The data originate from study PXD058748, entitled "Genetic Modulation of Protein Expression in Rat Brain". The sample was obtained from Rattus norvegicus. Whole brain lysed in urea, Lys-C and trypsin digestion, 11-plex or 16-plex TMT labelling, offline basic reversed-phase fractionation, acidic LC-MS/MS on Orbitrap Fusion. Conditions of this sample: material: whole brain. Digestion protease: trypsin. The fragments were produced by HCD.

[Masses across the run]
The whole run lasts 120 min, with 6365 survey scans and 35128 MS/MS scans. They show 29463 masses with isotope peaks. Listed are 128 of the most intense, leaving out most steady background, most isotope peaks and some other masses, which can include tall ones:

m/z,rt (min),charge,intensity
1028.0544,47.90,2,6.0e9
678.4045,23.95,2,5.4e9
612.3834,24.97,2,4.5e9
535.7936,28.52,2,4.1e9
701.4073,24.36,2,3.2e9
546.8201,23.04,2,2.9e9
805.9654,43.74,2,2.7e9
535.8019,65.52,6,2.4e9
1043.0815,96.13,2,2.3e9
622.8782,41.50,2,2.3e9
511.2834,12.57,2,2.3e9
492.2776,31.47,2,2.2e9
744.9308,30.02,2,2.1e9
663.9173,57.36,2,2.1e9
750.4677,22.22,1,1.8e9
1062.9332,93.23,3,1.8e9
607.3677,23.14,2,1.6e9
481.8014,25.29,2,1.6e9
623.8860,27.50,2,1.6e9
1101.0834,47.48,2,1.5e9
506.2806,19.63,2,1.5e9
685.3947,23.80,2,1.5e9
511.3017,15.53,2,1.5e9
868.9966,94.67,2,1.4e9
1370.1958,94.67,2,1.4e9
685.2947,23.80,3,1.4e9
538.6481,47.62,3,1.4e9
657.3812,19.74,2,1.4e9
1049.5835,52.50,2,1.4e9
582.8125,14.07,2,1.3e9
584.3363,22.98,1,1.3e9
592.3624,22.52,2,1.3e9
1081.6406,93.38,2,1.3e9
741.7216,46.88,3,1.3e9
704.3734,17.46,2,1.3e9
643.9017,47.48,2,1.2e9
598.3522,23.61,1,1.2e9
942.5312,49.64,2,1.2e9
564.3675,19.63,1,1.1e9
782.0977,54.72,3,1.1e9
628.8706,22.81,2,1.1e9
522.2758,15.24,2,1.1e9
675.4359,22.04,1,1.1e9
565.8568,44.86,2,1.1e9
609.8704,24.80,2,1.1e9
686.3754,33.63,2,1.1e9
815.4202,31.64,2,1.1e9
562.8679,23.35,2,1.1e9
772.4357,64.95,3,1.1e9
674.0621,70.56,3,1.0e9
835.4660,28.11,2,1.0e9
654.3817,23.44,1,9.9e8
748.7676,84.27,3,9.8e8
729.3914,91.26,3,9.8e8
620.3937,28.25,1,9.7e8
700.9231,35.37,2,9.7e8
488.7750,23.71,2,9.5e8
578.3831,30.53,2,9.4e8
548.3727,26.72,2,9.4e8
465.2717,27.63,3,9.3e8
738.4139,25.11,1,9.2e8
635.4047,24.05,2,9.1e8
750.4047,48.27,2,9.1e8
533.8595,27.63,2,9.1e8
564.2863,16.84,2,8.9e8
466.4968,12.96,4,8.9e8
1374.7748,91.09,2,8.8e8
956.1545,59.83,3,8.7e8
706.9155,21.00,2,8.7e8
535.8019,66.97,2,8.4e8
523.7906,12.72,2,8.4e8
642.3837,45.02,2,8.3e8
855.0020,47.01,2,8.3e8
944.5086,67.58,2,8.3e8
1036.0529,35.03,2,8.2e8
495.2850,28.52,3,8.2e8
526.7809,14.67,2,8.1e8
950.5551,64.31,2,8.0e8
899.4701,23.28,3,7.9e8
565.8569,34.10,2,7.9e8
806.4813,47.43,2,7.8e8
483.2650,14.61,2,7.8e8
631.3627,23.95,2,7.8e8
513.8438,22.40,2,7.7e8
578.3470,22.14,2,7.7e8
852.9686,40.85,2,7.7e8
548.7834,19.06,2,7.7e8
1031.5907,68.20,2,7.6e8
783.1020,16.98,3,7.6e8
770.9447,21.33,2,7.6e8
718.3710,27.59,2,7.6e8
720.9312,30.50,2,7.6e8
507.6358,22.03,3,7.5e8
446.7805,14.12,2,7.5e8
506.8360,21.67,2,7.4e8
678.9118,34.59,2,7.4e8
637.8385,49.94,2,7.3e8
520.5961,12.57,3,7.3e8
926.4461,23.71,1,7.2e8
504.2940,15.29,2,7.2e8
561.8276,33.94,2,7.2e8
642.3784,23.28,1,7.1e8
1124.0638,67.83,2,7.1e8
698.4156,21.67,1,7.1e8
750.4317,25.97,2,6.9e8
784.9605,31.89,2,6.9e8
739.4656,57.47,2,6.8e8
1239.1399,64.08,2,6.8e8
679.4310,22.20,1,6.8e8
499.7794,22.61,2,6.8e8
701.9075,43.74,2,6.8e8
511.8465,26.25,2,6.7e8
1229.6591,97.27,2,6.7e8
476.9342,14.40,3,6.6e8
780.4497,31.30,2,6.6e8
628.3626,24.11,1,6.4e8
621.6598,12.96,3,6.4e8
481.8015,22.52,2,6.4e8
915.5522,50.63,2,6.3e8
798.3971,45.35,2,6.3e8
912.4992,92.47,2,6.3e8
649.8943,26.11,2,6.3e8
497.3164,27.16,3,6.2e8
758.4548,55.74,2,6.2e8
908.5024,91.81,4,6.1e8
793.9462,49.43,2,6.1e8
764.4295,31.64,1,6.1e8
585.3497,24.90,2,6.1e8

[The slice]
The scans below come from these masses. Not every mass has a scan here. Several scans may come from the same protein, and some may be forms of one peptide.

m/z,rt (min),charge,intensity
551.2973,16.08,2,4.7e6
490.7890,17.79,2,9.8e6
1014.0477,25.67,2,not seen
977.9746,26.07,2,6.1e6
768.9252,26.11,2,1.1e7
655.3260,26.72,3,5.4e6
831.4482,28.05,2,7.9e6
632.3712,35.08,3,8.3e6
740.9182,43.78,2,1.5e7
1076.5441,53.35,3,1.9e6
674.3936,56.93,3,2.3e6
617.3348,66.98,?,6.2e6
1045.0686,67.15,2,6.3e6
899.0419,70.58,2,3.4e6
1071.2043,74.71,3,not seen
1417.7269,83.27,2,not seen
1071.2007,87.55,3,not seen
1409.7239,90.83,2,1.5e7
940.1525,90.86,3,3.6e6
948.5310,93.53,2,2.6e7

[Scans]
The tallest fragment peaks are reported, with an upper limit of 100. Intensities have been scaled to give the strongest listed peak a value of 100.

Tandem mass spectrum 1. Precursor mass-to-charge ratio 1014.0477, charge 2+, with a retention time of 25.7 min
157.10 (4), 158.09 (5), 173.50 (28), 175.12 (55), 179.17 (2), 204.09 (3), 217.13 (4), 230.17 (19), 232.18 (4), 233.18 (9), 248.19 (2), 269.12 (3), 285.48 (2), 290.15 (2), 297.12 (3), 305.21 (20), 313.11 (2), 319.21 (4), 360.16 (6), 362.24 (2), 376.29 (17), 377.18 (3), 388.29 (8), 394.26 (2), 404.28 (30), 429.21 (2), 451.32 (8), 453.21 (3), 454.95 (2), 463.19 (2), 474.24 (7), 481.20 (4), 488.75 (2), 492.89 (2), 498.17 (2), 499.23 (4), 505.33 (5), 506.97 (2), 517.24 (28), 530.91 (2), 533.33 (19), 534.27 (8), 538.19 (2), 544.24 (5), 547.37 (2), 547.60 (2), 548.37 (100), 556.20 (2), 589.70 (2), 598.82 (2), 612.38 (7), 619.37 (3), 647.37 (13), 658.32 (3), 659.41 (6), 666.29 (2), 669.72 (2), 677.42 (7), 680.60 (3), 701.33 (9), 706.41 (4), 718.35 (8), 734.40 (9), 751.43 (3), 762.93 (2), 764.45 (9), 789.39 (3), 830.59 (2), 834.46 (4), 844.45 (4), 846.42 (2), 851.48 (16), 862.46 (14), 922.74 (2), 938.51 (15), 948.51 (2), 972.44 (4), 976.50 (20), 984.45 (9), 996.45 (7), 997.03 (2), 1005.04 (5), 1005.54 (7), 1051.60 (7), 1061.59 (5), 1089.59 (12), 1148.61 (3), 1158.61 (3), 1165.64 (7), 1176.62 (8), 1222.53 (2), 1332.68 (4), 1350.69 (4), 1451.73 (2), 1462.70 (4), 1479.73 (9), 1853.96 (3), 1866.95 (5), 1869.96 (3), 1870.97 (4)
Proposed peptide: [+304.2071]-VENSQNLSSSEPK[+304.2071] - 0.99
From: Ral GTPase-activating protein subunit alpha-2 (Ralgapa2, P86411)
Ion assignments:
548.37	y2
404.28	b1
976.50	b6
305.21	cleaved tag
533.33	b2
376.29	a1
851.48	y5
938.51	y6
862.46	b5
647.37	b3
1089.59	b7
734.40	b4
764.45	y4
1479.73	b11
1176.62	b8
451.32	y1
1051.60	y7
1005.54	precursor-NH3 2+
677.42	y3
1165.64	y8
659.41	y3-H2O
1061.59	a7
1005.04	precursor-H2O 2+
505.33	a2
706.41	a4
1350.69	b10
844.45	b5-H2O
1462.70	b11-NH3
834.46	a5
1332.68	b10-H2O
1148.61	y8-NH3
1158.61	b8-H2O
619.37	a3
948.51	a6
1451.73	a11

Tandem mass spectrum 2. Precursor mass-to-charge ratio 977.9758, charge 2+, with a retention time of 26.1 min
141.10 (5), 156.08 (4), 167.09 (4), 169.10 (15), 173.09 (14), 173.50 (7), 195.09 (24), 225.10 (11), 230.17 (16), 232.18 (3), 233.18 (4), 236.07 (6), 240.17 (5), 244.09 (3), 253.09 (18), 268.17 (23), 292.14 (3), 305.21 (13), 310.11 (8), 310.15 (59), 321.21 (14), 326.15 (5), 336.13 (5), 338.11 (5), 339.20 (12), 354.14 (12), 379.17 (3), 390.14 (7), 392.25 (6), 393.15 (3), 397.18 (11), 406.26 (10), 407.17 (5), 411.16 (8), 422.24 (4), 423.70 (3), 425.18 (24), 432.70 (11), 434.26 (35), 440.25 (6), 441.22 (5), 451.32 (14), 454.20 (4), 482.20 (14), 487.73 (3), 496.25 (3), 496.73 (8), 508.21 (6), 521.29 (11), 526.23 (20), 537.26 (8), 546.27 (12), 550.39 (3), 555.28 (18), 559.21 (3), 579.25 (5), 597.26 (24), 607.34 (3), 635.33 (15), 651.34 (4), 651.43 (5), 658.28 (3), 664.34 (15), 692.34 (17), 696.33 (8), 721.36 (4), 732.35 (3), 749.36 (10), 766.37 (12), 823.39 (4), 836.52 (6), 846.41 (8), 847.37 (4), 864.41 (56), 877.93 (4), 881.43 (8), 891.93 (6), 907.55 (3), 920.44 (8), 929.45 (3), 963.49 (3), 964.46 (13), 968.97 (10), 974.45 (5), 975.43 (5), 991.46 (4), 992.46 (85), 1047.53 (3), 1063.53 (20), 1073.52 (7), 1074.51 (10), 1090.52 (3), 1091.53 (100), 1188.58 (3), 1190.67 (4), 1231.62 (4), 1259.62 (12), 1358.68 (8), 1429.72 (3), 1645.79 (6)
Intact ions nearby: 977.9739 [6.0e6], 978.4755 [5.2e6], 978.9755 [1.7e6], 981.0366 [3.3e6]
Proposed peptide: [+304.2071]-ESNGGDQVPAVATDHGP - 0.99
From: Dual specificity protein phosphatase 19 (Dusp19, A6HMN2)
Ion assignments:
1091.53	b8
992.46	b7
310.15	y3
864.41	b6
434.26	b1
195.09	internal-HG
425.18	y4
597.26	y6
268.17	internal-VPA
1063.53	a8
526.23	y5
253.09	internal-DH
555.28	internal-PAVATD
169.10	internal-PA
635.33	b3
173.09	y2
964.46	a7
305.21	cleaved tag
1259.62	b10
354.14	internal-TDH
339.20	internal-PAVA
225.10	internal-DH-CO
521.29	b2
1074.51	b8-NH3
406.26	a1
968.97	precursor-H2O 2+
749.36	y8-H2O
1358.68	b11
696.33	y7
411.16	internal-TDHG
310.11	internal-DHG
920.44	b16 2+
1073.52	b8-H2O
891.93	b15 2+
440.25	internal-PAVAT
1645.79	b14
508.21	y5-H2O
579.25	y6-H2O
974.45	b7-H2O
407.17	y4-H2O
975.43	b7-NH3
336.13	internal-TDH-H2O
141.10	internal-PA-CO
1231.62	a10
847.37	b6-NH3
167.09	internal-HG-CO
244.09	internal-DQ
292.14	y3-H2O
963.49	y10
1429.72	b12
1188.58	b9
607.34	a3
732.35	b5-NH3

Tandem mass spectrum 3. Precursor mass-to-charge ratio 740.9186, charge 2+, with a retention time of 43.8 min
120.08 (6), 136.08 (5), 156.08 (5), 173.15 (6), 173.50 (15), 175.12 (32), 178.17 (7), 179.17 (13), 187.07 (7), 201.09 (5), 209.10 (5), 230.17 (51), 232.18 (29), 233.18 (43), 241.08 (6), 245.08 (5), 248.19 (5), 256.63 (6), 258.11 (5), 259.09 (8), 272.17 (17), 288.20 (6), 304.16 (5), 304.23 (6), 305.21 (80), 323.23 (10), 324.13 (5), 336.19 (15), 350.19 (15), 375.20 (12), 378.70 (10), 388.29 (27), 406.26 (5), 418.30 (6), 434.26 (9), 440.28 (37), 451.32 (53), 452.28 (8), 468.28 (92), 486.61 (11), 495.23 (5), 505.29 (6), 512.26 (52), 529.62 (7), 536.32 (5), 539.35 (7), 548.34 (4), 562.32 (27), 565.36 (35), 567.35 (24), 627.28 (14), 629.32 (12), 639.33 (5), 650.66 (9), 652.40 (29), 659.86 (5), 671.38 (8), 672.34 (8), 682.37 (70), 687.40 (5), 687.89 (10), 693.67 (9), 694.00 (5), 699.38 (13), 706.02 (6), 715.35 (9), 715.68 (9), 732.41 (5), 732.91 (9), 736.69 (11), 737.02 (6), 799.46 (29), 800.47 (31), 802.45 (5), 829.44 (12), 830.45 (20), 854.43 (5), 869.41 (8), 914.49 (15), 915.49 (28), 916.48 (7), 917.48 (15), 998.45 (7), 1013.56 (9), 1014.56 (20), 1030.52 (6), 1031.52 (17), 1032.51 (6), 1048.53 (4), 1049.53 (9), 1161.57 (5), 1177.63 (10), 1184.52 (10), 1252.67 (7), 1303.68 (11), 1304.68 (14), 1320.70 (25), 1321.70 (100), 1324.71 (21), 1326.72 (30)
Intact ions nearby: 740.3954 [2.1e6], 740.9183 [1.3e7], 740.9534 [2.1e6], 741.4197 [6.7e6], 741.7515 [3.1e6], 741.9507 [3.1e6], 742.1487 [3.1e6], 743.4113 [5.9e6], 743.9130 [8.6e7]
Proposed peptide: [+304.2071]-YVDFSNK[+304.2071] - 0.99
From: Angiotensin-converting enzyme (Ace, P47820)
Ion assignments:
468.28	b1
305.21	cleaved tag
682.37	b3
451.32	y1
440.28	a1
565.36	y2
799.46	y4
652.40	y3
567.35	b2
914.49	y5
829.44	b4
1013.56	y6
916.48	b5
539.35	a2
120.08	imm(F)
1030.52	b6
136.08	imm(Y)
548.34	y2-NH3

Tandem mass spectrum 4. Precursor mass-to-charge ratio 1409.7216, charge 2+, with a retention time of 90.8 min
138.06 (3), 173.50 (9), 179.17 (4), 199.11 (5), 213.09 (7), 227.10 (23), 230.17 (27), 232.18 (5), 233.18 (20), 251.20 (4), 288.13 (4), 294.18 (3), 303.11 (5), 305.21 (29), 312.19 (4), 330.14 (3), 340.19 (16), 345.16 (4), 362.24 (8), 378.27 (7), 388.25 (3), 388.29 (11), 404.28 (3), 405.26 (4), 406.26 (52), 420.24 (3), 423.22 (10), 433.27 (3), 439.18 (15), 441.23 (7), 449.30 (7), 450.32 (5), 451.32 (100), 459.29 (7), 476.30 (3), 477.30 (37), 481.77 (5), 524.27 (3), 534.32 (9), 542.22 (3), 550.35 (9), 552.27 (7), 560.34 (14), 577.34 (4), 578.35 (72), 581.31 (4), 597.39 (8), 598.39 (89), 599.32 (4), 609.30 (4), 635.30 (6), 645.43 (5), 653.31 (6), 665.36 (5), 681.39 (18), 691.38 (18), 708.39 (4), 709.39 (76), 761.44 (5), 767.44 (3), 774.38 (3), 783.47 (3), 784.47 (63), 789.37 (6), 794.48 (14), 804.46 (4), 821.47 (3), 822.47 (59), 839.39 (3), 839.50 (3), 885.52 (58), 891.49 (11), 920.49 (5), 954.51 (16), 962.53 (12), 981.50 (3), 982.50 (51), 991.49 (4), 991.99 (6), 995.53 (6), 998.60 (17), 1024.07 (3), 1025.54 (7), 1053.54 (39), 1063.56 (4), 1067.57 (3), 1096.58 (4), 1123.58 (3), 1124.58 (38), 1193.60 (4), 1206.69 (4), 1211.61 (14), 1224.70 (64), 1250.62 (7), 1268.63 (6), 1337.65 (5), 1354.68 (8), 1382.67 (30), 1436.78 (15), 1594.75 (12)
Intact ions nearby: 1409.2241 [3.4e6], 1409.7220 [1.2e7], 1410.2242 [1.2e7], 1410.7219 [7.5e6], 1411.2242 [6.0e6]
Proposed peptide: [+304.2071]-TATMLC[+57.0215]AASGNPDPEITWFK[+304.2071] - 0.99
From: protein-tyrosine-phosphatase (Ptprd, A0ABK0KWI0)
Ion assignments:
451.32	y1
598.39	y2
709.39	b4
578.35	b3
1224.70	y7
784.47	y3
822.47	b5
885.52	y4
406.26	b1
982.50	b6
1053.54	b7
1124.58	b8
477.30	b2
1382.67	b11
305.21	cleaved tag
227.10	internal-PE
681.39	a4
691.38	b4-H2O
998.60	y5
954.51	a6
340.19	internal-PEI
439.18	internal-PDPE
1436.78	y9
560.34	b3-H2O
1211.61	b9
794.48	a5
1594.75	b13
550.35	a3
1354.68	a11
552.27	internal-PDPEI
213.09	internal-PD
378.27	a1
441.23	internal-PEIT
449.30	a2
1025.54	a7
1250.62	b10-H2O
459.29	b2-H2O
653.31	internal-PDPEIT
1268.63	b10
199.11	internal-PE-CO
303.11	internal-C[+57.0215]AA
804.46	b5-H2O
1096.58	a8
1193.60	b9-H2O
1206.69	y7-H2O
288.13	internal-TW
345.16	internal-LC[+57.0215]A
767.44	y3-NH3
774.38	internal-PEITWF
330.14	internal-ASGN

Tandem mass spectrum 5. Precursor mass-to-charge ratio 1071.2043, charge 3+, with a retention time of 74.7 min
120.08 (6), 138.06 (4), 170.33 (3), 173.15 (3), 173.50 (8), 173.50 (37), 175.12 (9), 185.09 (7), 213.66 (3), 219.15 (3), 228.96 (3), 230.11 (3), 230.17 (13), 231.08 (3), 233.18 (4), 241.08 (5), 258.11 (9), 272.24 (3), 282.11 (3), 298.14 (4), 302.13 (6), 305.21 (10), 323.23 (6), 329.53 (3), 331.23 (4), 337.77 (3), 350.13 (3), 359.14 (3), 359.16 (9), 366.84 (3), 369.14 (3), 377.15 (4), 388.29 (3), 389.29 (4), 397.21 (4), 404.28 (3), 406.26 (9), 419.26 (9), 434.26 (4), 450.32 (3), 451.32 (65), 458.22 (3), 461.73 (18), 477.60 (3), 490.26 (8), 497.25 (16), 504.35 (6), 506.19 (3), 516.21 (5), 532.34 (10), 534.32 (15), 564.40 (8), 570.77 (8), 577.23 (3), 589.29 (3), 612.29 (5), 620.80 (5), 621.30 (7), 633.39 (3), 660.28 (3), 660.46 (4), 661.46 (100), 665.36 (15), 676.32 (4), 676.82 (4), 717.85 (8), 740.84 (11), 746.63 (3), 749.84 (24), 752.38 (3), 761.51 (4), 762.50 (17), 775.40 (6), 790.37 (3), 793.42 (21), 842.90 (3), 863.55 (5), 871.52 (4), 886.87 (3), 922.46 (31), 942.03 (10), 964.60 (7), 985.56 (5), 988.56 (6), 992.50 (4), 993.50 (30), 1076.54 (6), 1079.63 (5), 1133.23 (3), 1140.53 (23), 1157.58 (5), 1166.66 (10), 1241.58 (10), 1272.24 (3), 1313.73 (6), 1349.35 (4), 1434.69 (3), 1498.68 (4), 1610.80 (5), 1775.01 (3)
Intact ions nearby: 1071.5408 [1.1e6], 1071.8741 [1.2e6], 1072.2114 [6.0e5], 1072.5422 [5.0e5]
Proposed peptide: [+304.2071]-TQMQEAM[+15.9949]TQEVSDVFSDTTTPIK[+304.2071] - 0.99
From: Vinculin (Vcl, P85972)
Ion assignments:
661.46	y3
451.32	y1
922.46	b5
993.50	b6
1140.53	b7
793.42	b4
762.50	y4
665.36	b3
534.32	b2
305.21	cleaved tag
1241.58	b8
1166.66	y8
359.16	internal-TQE
406.26	b1
258.11	internal-QE
564.40	y2
964.60	y6
302.13	internal-VSD
1076.54	b7-CH4SO
120.08	imm(F)
1313.73	y9
1079.63	y7
863.55	y5
377.15	internal-M[+15.9949]TQ
1498.68	b10
331.23	y3 2+
506.19	internal-M[+15.9949]TQE
350.13	internal-FSD
1434.69	b10-CH4SO
230.11	internal-TQ
359.14	internal-M[+15.9949]TQ-H2O
458.22	internal-TQEV

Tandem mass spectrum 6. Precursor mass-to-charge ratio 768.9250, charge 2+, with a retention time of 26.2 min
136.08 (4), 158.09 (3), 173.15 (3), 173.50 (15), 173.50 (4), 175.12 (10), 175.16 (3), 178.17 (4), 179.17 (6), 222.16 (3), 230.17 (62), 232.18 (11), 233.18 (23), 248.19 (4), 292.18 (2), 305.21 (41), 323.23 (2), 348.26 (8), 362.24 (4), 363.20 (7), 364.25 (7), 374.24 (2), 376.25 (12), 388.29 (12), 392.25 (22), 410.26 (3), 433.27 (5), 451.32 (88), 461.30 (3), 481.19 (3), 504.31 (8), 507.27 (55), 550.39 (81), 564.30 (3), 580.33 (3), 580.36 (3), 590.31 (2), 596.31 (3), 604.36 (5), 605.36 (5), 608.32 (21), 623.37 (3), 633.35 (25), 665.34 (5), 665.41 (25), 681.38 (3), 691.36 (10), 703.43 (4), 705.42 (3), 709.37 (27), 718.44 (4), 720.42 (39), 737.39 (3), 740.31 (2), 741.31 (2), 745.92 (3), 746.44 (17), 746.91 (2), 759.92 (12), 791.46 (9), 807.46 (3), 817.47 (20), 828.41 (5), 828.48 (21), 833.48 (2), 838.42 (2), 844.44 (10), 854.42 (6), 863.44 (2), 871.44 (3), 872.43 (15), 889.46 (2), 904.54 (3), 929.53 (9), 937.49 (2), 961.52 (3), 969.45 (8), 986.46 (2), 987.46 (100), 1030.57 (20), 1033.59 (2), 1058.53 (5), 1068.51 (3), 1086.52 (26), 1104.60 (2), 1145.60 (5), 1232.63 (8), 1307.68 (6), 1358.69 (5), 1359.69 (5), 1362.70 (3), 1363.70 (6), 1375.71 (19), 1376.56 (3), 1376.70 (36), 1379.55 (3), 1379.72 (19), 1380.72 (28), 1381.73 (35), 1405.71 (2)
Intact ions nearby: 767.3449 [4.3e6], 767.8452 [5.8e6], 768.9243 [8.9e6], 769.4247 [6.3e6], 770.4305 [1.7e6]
Proposed peptide: [+304.2071]-SDTTYDVK[+304.2071] - 0.99
From: protein-tyrosine-phosphatase (Ptprd, A0ABK0KWI0)
Ion assignments:
987.46	b6
451.32	y1
550.39	y2
507.27	b2
305.21	cleaved tag
709.37	b4
1086.52	b7
665.41	y3
392.25	b1
608.32	b3
828.48	y4
1030.57	y6
872.43	b5
759.92	precursor-H2O 2+
844.44	a5
691.36	b4-H2O
929.53	y5
969.45	b6-H2O
364.25	a1
854.42	b5-H2O
1058.53	a7
1145.60	y7
136.08	imm(Y)
580.33	a3
481.19	internal-DTTY
564.30	y7-H2O 2+
1068.51	b7-H2O
681.38	a4
590.31	b3-H2O
Likely co-fragmented peptide: [+304.2071]-AQEIAPGDK[+304.2071] [z=2] - b2 504.31, y3 623.37, b3 633.35, y4 720.42, b4 746.44, y5 791.46, b5 817.47, y6 904.54

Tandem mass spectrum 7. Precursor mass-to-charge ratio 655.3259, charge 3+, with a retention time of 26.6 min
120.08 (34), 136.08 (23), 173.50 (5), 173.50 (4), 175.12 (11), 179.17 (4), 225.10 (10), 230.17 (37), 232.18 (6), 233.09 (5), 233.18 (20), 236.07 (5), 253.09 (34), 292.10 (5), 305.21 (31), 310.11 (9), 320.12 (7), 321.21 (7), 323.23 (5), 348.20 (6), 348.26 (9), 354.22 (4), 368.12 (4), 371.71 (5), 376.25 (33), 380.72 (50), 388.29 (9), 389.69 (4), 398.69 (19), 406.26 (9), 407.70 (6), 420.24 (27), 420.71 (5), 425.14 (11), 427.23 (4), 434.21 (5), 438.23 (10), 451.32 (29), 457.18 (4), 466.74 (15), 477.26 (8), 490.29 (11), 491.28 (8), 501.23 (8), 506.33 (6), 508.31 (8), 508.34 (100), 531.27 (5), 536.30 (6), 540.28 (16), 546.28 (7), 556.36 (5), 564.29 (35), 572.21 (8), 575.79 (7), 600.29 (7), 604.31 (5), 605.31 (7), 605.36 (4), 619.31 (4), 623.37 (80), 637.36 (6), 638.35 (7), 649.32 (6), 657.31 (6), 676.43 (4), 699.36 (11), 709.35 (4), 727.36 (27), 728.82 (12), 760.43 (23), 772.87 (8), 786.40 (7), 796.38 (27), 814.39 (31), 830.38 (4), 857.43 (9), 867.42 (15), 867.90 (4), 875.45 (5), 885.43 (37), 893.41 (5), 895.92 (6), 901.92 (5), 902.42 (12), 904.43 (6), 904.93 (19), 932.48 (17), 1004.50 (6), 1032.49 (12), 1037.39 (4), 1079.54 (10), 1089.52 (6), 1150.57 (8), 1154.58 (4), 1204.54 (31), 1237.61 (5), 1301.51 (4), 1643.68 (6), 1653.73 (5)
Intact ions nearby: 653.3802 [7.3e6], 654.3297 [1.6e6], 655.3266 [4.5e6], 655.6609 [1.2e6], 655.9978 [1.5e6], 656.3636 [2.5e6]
Proposed peptide: [+304.2071]-DGSYSAFGDHDGK[+304.2071] - 0.99
From: a variant or close relative of Alpha-1-inhibitor 3 (A1i3, P14046)
Ion assignments:
508.34	y2
623.37	y3
380.72	y4 2+
885.43	b6
564.29	b3
120.08	imm(F)
253.09	internal-DH
305.21	cleaved tag
814.39	b5
1204.54	b9
451.32	y1
420.24	b1
727.36	b4
796.38	b5-H2O
760.43	y4
136.08	imm(Y)
932.48	y6
540.28	y7 2+
466.74	y6 2+
867.42	b6-H2O
1032.49	b7
728.82	b11 2+
699.36	a4
425.14	internal-GDHD
1079.54	y7
225.10	internal-DH-CO
438.23	y5 2+
857.43	a6
310.11	internal-GDH
772.87	y12 2+
477.26	b2
1150.57	y8
575.79	y8 2+
786.40	a5
546.28	b3-H2O
320.12	internal-FGD
1089.52	b8
536.30	a3
1004.50	a7
649.32	precursor-H2O 3+
531.27	y7-H2O 2+
875.45	y5
371.71	y4-H2O 2+
1237.61	y9
605.36	y3-H2O
619.31	y9 2+
457.18	internal-FGDH
368.12	internal-DHD
709.35	b4-H2O

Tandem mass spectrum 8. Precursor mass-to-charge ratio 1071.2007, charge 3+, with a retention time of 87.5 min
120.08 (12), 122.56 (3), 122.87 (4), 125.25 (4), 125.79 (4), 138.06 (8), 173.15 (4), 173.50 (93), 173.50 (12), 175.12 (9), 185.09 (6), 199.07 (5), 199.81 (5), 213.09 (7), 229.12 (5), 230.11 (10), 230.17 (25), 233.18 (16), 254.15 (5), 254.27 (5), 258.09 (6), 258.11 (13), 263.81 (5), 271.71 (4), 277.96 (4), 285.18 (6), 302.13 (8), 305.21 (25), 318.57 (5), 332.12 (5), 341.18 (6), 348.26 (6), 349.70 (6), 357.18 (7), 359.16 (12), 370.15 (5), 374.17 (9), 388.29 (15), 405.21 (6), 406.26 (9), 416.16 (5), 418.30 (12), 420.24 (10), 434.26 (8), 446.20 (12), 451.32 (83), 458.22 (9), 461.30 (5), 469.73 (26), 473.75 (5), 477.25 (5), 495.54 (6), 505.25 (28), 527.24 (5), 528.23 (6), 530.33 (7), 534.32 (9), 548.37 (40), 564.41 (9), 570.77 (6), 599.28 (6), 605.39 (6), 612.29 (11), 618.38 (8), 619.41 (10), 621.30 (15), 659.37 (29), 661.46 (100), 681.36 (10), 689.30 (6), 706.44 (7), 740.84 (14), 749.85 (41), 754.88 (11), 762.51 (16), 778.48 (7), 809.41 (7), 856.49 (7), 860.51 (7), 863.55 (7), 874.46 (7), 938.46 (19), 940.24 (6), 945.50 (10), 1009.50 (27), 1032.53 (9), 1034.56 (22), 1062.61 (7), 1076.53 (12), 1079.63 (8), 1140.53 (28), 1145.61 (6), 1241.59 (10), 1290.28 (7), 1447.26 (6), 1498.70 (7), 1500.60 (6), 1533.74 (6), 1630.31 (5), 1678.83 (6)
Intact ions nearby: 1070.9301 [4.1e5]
Same precursor as scan 5, but 13 min later. A modification may sit on another residue here, which would move the fragments between the two sites. Shared peaks include scan 5's b8, b10, y1, y2, y3, y4, y5 and y7.
Proposed peptide: [+304.2071]-TQM[+15.9949]QEAMTQEVSDVFSDTTTPIK[+304.2071] - 0.99
From: Vinculin (Vcl, P85972)
Ion assignments:
661.46	y3
451.32	y1
1140.53	b7
1009.50	b6
305.21	cleaved tag
938.46	b5
762.51	y4
359.16	internal-TQE
1076.53	b7-CH4SO
120.08	imm(F)
681.36	b3
1241.59	b8
945.50	b6-CH4SO
564.41	y2
458.22	internal-TQEV
406.26	b1
534.32	b2
302.13	internal-VSD
1079.63	y7
1498.70	b10
357.18	internal-QEV
863.55	y5
809.41	b4
1062.61	y7-NH3
874.46	b5-CH4SO
332.12	internal-EAM

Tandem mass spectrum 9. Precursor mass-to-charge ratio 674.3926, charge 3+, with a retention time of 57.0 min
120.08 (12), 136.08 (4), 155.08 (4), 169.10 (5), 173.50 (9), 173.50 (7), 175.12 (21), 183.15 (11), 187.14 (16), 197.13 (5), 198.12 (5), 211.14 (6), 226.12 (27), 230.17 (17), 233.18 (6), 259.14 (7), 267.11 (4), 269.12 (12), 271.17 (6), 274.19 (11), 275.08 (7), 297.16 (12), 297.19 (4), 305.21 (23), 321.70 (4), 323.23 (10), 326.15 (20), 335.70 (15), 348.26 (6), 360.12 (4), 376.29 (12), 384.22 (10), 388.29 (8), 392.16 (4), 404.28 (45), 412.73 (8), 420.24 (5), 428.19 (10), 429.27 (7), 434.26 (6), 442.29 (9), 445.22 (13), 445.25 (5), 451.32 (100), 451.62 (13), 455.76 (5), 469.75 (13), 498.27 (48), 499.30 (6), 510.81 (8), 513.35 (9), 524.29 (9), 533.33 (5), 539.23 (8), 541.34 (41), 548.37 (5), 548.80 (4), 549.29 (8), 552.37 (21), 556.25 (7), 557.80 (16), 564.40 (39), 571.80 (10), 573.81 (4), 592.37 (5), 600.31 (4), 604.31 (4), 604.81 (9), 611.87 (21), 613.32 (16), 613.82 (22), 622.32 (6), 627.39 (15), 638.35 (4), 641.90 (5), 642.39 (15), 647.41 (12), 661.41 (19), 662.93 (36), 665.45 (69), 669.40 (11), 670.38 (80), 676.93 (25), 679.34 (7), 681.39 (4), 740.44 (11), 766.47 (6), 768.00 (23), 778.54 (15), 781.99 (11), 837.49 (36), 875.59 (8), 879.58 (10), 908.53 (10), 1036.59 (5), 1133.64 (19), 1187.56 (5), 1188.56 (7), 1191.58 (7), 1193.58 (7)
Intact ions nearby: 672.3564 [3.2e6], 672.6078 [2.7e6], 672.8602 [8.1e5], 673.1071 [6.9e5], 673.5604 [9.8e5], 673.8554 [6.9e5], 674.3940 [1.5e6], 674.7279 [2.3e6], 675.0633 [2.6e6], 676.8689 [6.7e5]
Proposed peptide: [+304.2071]-VHEPGNGFTITIK[+304.2071] - 0.99
From: Corticotropin-releasing factor-binding protein (Crhbp, P24388)
Ion assignments:
451.32	y1
670.38	b3
665.45	y3
498.27	b7 2+
404.28	b1
541.34	b2
564.40	y2
305.21	cleaved tag
613.82	b9-H2O 2+ iso1
326.15	internal-PGNG
613.32	b9-H2O 2+
335.70	b3 2+
642.39	a3
778.54	y4
469.75	b6 2+
269.12	internal-PGN
376.29	a1
120.08	imm(F)
571.80	b8 2+
879.58	y5
384.22	b4 2+
513.35	a2
412.73	b5 2+
429.27	internal-TITI
622.32	b9 2+
271.17	b2 2+
155.08	internal-PG
267.11	internal-HE

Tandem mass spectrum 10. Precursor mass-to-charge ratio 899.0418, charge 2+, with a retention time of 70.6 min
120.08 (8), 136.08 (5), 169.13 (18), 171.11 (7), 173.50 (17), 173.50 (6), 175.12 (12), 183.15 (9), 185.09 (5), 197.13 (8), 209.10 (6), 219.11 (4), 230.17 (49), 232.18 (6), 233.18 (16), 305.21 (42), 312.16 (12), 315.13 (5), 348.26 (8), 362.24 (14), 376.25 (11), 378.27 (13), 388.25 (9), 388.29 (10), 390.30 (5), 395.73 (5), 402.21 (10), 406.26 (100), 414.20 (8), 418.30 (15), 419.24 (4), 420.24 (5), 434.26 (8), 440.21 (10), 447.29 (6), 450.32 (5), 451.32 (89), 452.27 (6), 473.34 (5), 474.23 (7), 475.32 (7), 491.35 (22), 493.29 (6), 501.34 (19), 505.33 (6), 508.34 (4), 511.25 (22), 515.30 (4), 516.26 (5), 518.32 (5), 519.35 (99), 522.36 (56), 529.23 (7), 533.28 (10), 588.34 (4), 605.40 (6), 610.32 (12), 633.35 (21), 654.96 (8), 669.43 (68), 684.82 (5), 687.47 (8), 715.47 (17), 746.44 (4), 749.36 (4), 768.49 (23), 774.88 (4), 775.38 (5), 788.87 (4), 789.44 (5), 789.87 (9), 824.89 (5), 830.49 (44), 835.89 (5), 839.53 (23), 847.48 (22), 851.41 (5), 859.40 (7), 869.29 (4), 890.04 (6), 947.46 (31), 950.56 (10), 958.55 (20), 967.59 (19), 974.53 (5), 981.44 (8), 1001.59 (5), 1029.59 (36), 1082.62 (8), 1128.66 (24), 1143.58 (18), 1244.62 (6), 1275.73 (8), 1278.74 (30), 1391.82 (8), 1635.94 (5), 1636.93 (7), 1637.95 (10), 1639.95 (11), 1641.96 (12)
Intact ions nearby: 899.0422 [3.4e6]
Proposed peptide: [+304.2071]-TLPVDQAVFAK[+304.2071] - 0.99
From: protein-tyrosine-phosphatase (Ptprd, A0ABK0KWI0)
Ion assignments:
406.26	b1
519.35	b2
451.32	y1
669.43	y3
522.36	y2
830.49	b5
305.21	cleaved tag
1029.59	b7
1278.74	y9
1128.66	b8
839.53	y5
768.49	y4
511.25	internal-PVDQA
491.35	a2
958.55	b6
501.34	b2-H2O
967.59	y6
169.13	internal-PV-CO
715.47	b4
378.27	a1
312.16	internal-PVD
610.32	internal-PVDQAV
440.21	internal-PVDQ
950.56	y6-NH3
687.47	a4
197.13	internal-PV
1082.62	y7
1275.73	b9
120.08	imm(F)
414.20	internal-VDQA
1391.82	y10
171.11	internal-AV
890.04	precursor-H2O 2+
505.33	y2-NH3
1001.59	a7
315.13	internal-DQA
219.11	internal-FA

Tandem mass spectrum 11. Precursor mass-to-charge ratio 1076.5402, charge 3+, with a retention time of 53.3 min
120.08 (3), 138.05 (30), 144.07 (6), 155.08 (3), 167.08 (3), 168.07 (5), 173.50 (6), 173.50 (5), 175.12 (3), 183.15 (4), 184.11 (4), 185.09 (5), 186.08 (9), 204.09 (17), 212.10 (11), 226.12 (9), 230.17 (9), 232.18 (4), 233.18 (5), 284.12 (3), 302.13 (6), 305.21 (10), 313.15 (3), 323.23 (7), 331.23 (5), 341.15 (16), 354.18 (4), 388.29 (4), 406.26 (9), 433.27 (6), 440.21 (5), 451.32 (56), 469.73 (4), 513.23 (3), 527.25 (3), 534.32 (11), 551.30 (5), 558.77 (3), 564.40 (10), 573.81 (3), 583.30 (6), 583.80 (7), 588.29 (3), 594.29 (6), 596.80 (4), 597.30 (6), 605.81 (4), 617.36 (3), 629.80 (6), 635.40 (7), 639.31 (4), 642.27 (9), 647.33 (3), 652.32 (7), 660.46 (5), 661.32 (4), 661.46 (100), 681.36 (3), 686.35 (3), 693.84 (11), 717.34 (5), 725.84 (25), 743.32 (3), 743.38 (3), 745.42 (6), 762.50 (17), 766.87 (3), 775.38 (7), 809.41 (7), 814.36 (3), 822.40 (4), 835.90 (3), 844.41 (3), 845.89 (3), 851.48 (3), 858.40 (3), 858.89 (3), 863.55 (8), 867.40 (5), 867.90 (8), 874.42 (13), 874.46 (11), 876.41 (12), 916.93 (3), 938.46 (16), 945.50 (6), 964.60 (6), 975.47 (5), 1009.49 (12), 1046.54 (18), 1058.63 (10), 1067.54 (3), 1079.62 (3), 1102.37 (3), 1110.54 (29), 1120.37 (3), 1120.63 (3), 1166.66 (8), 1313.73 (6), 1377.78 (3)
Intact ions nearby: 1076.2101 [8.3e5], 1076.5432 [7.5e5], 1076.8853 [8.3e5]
Relative to scan 5, this peptide measures about 16.01 Da heavier. Shared peaks include that scan's y3, y3 2+, y4, y5, y6, y7, y8 and y9. Shifted by that mass: scan 5's b3 to 681.36, b4 to 809.41, b5 to 938.46, b6 to 1009.49.
Proposed peptide: [+304.2071]-TQM[+15.9949]QEAM[+15.9949]TQEVSDVFSDTTTPIK[+304.2071] - 0.98
From: Vinculin (Vcl, P85972)
Ion assignments:
661.46	y3
451.32	y1
762.50	y4
938.46	b5
1009.49	b6
874.46	b5-CH4SO
534.32	b2
305.21	cleaved tag
564.40	y2
406.26	b1
1166.66	y8
863.55	y5
809.41	b4
964.60	y6
745.42	b4-CH4SO
1313.73	y9
945.50	b6-CH4SO
302.13	internal-VSD
331.23	y3 2+
1079.62	y7
120.08	imm(F)
617.36	b3-CH4SO
681.36	b3
284.12	internal-VSD-H2O

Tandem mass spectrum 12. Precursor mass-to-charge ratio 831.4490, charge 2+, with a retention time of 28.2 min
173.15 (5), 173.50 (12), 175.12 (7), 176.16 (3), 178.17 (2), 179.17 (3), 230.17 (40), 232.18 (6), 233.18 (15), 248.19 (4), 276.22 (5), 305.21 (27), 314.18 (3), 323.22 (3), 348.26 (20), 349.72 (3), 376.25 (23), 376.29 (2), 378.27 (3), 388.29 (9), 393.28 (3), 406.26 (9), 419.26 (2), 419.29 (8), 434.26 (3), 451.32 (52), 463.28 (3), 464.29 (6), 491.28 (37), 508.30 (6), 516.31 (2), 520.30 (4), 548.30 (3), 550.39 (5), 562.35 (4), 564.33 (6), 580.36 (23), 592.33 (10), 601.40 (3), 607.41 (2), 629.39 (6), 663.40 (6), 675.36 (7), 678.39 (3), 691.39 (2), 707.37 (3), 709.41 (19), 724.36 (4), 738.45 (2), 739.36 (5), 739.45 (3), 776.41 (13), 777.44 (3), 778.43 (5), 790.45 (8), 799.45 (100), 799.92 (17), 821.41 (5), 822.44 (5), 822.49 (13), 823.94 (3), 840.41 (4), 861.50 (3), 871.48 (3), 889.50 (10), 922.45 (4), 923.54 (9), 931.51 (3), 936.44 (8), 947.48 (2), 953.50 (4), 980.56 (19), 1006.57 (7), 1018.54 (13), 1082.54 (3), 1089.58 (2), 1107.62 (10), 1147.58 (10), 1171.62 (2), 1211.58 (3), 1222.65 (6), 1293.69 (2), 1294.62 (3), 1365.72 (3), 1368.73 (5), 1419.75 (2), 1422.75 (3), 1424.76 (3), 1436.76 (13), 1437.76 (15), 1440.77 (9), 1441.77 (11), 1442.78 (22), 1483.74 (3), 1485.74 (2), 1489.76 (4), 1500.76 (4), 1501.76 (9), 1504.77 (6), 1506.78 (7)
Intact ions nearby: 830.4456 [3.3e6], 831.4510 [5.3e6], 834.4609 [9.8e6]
Proposed peptide: [+304.2071]-ADTM[+15.9949]TLEEK[+304.2071] - 0.99
From: Neuronal-specific septin-3 (Septin3, Q9WU34)
Ion assignments:
799.45	precursor-CH4SO 2+
451.32	y1
491.28	b2
305.21	cleaved tag
376.25	b1
580.36	y2
348.26	a1
709.41	y3
1018.54	b7-CH4SO
776.41	b5-CH4SO
822.49	y4
1107.62	y7-CH4SO
889.50	b6-CH4SO
1147.58	b8-CH4SO
592.33	b3
923.54	y5
1006.57	y6-CH4SO
675.36	b4-CH4SO
564.33	a3
1222.65	y8-CH4SO
739.36	b4
822.44	precursor-H2O 2+
953.50	b6
840.41	b5
562.35	y2-H2O
1211.58	b8
1082.54	b7
463.28	a2
691.39	y3-H2O
1171.62	y7

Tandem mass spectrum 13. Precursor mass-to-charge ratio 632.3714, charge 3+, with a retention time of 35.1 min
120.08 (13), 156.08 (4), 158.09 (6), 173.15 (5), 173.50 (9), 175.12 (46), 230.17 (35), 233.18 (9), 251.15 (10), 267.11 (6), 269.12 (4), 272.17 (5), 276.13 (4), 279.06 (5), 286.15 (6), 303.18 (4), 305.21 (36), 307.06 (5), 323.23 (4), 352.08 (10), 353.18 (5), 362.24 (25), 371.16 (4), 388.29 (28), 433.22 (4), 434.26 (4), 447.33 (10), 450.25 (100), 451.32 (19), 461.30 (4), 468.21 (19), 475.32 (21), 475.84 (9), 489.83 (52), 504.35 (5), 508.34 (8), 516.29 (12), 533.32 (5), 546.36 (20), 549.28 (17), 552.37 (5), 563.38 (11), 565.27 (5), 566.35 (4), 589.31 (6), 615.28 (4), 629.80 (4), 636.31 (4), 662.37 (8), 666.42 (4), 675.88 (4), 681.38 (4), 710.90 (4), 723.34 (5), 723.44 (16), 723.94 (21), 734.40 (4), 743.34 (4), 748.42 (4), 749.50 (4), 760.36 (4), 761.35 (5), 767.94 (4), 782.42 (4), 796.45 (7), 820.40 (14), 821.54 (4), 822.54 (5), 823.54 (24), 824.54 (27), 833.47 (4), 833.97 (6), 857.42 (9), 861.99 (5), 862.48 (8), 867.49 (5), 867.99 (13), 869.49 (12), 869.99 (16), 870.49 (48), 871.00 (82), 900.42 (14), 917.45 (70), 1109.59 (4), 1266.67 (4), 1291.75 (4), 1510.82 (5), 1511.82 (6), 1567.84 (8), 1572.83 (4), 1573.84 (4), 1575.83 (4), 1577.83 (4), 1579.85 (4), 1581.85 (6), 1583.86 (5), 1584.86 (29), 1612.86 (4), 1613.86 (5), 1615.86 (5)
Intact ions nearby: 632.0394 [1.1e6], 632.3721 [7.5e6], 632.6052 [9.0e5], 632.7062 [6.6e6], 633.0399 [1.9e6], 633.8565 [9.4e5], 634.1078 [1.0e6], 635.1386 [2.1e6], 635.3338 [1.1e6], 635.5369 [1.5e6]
Proposed peptide: [+304.2071]-GIAK[+304.2071]PPSADFQR - 0.99
From: Immunoglobulin-binding protein 1 (Igbp1, O08836)
Ion assignments:
450.25	y3
917.45	y8
489.83	b4 2+
175.12	y1
305.21	cleaved tag
362.24	b1
475.32	b2
723.94	b9 2+ iso1
546.36	b3
468.21	internal-PPSAD
723.44	b9 2+
900.42	y8-NH3
820.40	y7
120.08	imm(F)
447.33	a2
286.15	y2-NH3
158.09	y1-NH3
723.34	y6
565.27	y4
353.18	internal-PPSA
371.16	internal-PSAD
303.18	y2
636.31	y5
433.22	y3-NH3
710.90	y10 2+
615.28	internal-PPSADF

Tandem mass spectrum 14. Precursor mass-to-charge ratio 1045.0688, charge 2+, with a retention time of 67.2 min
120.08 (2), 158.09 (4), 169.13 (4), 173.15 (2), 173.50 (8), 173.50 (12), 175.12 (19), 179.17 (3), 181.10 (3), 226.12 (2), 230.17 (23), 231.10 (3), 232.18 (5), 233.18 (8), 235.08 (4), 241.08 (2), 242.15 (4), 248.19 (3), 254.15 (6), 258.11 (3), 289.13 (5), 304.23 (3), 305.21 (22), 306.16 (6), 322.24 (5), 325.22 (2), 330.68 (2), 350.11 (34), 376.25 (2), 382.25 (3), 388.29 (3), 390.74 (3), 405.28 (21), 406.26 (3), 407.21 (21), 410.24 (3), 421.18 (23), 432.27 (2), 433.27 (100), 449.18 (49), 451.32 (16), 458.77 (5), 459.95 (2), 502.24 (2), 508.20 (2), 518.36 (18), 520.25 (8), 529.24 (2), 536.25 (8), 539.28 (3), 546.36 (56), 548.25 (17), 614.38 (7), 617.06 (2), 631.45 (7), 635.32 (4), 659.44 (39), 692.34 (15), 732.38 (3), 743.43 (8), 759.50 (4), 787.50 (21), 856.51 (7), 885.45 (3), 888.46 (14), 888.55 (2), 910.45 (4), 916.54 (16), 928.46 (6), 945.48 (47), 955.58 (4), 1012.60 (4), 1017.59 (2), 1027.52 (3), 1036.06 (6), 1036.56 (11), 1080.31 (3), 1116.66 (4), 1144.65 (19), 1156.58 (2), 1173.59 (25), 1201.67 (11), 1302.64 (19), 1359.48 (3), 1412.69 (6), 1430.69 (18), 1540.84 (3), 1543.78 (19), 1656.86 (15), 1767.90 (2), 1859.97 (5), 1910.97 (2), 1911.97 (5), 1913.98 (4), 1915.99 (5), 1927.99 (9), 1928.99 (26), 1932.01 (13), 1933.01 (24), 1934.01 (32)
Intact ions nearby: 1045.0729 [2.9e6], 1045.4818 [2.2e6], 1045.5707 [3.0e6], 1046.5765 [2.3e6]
Proposed peptide: [+304.2071]-QLLQEEVGPVGVETMR - 0.99
From: D-lactate dehydrogenase (cytochrome) (Ldhd, Q7TPJ4)
Ion assignments:
433.27	b1
546.36	b2
945.48	y9
659.44	b3
1173.59	y11
305.21	cleaved tag
787.50	b4
405.28	a1
407.21	y3
1302.64	y12
1144.65	b7
1543.78	y14
175.12	y1
1430.69	y13
518.36	a2
916.54	b5
692.34	y6
1656.86	y15
888.46	y8
1036.56	precursor-NH3 2+
1201.67	b8
536.25	y4
631.45	a3
254.15	internal-VGP
928.46	y9-NH3
1412.69	y13-H2O
306.16	y2
1036.06	precursor-H2O 2+
289.13	y2-NH3
635.32	y5
1116.66	a7
759.50	a4
158.09	y1-NH3
242.15	internal-LQ
258.11	internal-QE
231.10	internal-ET
1027.52	y10-NH3
888.55	a5

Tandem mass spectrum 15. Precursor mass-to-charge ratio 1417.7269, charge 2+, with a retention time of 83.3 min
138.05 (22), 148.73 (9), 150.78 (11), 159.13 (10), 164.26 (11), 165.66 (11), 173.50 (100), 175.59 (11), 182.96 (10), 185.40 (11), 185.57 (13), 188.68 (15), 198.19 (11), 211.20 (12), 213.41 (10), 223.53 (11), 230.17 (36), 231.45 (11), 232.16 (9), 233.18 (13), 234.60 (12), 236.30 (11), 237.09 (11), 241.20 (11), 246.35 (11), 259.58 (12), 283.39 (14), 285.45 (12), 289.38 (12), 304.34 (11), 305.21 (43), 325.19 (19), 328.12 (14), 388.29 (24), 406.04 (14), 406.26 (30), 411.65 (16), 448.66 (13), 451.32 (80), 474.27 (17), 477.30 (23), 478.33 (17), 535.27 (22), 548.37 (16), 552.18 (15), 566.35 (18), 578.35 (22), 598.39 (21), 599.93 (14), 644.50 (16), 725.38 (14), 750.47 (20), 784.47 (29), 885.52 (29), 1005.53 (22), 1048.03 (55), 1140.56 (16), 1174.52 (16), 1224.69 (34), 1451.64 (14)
Compared with scan 4, this peptide measures about 16.01 Da heavier. Recurring here: that scan's b1, b2, b3, y1, y2, y3, y4 and y7. Moved by the same mass: scan 4's b8 to 1140.56.
Proposed peptide: [+304.2071]-TATM[+15.9949]LC[+57.0215]AASGNPDPEITWFK[+304.2071] - 0.99
From: protein-tyrosine-phosphatase (Ptprd, A0ABK0KWI0)
Ion assignments:
451.32	y1
305.21	cleaved tag
1224.69	y7
406.26	b1
885.52	y4
784.47	y3
477.30	b2
1005.53	b7-CH4SO
578.35	b3
598.39	y2
1140.56	b8
725.38	b4

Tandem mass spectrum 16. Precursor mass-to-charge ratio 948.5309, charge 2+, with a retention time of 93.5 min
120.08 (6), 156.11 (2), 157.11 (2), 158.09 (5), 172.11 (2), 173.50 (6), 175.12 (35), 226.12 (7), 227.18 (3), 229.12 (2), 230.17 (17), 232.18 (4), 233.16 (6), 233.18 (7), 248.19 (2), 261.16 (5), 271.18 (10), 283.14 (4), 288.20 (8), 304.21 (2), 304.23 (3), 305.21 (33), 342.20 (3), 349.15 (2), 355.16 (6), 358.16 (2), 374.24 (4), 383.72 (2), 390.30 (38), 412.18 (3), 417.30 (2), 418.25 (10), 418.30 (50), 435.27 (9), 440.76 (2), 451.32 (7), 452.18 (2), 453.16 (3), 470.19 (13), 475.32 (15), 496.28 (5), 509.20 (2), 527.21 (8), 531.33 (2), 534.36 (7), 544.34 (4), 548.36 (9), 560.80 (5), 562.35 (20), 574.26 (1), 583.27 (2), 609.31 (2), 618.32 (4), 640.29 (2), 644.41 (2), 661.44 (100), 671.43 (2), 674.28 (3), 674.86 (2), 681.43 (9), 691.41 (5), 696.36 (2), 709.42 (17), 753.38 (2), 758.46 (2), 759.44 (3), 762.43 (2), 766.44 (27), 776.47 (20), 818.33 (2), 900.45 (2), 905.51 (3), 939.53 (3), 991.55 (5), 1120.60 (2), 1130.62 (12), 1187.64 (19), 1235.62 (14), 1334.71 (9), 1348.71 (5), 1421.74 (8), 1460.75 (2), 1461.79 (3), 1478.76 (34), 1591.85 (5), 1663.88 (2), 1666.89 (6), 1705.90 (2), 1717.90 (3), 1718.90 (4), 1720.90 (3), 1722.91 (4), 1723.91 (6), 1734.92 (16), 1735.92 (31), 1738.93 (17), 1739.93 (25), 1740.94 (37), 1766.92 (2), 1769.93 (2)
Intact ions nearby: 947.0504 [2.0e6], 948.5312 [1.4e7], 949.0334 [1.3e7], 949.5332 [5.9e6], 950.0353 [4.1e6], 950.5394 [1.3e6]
Proposed peptide: [+304.2071]-IGSFGPQEDLLFLR - 0.99
From: Acetyl-CoA carboxylase 1 (Acaca, P11497)
Ion assignments:
661.44	y5
418.30	b1
390.30	a1
175.12	y1
1478.76	y13
305.21	cleaved tag
766.44	b5
776.47	y6
562.35	b3
1187.64	y10
709.42	b4
475.32	b2
1235.62	b9
470.19	internal-PQED
1130.62	y9
271.18	y2-NH3
418.25	y3-NH3
1334.71	y11
681.43	a4
435.27	y3
548.36	y4
288.20	y2
1421.74	y12
226.12	internal-PQ
534.36	a3
233.16	internal-LF-CO
355.16	internal-PQE
120.08	imm(F)
261.16	internal-LF
158.09	y1-NH3
1591.85	b12-NH3
1348.71	b10
691.41	b4-H2O
991.55	b7
544.34	b3-H2O
374.24	internal-LLF
283.14	internal-GPQ
342.20	internal-DLL
905.51	y7
759.44	y6-NH3
227.18	internal-LL
939.53	precursor-H2O 2+
412.18	internal-GPQE
1461.79	b11
758.46	y6-H2O
644.41	y5-NH3
1120.60	b8
157.11	y1-H2O
583.27	internal-PQEDL
531.33	y4-NH3
1460.75	y13-H2O
229.12	internal-DL
358.16	internal-EDL
696.36	internal-PQEDLL
349.15	internal-GSFG

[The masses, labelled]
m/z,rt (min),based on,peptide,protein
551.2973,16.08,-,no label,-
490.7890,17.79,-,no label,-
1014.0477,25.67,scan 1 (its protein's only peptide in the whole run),[+304.2071]-VENSQNLSSSEPK[+304.2071],Ralgapa2 (rests on one peptide)
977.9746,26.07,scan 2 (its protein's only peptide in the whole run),[+304.2071]-ESNGGDQVPAVATDHGP,Dusp19 (rests on one peptide)
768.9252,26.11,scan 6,[+304.2071]-SDTTYDVK[+304.2071],Ptprd
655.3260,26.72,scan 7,[+304.2071]-DGSYSAFGDHDGK[+304.2071],a variant or close relative of A1i3
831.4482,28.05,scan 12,[+304.2071]-ADTM[+15.9949]TLEEK[+304.2071],Septin3
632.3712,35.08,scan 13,[+304.2071]-GIAK[+304.2071]PPSADFQR,Igbp1
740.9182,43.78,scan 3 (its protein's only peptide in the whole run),[+304.2071]-YVDFSNK[+304.2071],Ace (rests on one peptide)
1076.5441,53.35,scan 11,[+304.2071]-TQM[+15.9949]QEAM[+15.9949]TQEVSDVFSDTTTPIK[+304.2071],Vcl
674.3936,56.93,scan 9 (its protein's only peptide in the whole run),[+304.2071]-VHEPGNGFTITIK[+304.2071],Crhbp (rests on one peptide)
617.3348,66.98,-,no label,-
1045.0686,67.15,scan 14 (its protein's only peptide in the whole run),[+304.2071]-QLLQEEVGPVGVETMR,Ldhd (rests on one peptide)
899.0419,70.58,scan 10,[+304.2071]-TLPVDQAVFAK[+304.2071],Ptprd
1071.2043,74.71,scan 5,[+304.2071]-TQMQEAM[+15.9949]TQEVSDVFSDTTTPIK[+304.2071],Vcl
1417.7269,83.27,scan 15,[+304.2071]-TATM[+15.9949]LC[+57.0215]AASGNPDPEITWFK[+304.2071],Ptprd
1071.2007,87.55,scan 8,[+304.2071]-TQM[+15.9949]QEAMTQEVSDVFSDTTTPIK[+304.2071],Vcl
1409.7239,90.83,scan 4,[+304.2071]-TATMLC[+57.0215]AASGNPDPEITWFK[+304.2071],Ptprd
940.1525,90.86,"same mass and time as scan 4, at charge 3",[+304.2071]-TATMLC[+57.0215]AASGNPDPEITWFK[+304.2071],Ptprd
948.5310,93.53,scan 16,[+304.2071]-IGSFGPQEDLLFLR,Acaca

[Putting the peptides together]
- Scans 4, 6, 10 and 15: 3 peptides of protein-tyrosine-phosphatase (Ptprd, A0ABK0KWI0). These scans cover residues 149-168, 984-991 and 1011-1021 of its 1915 residues.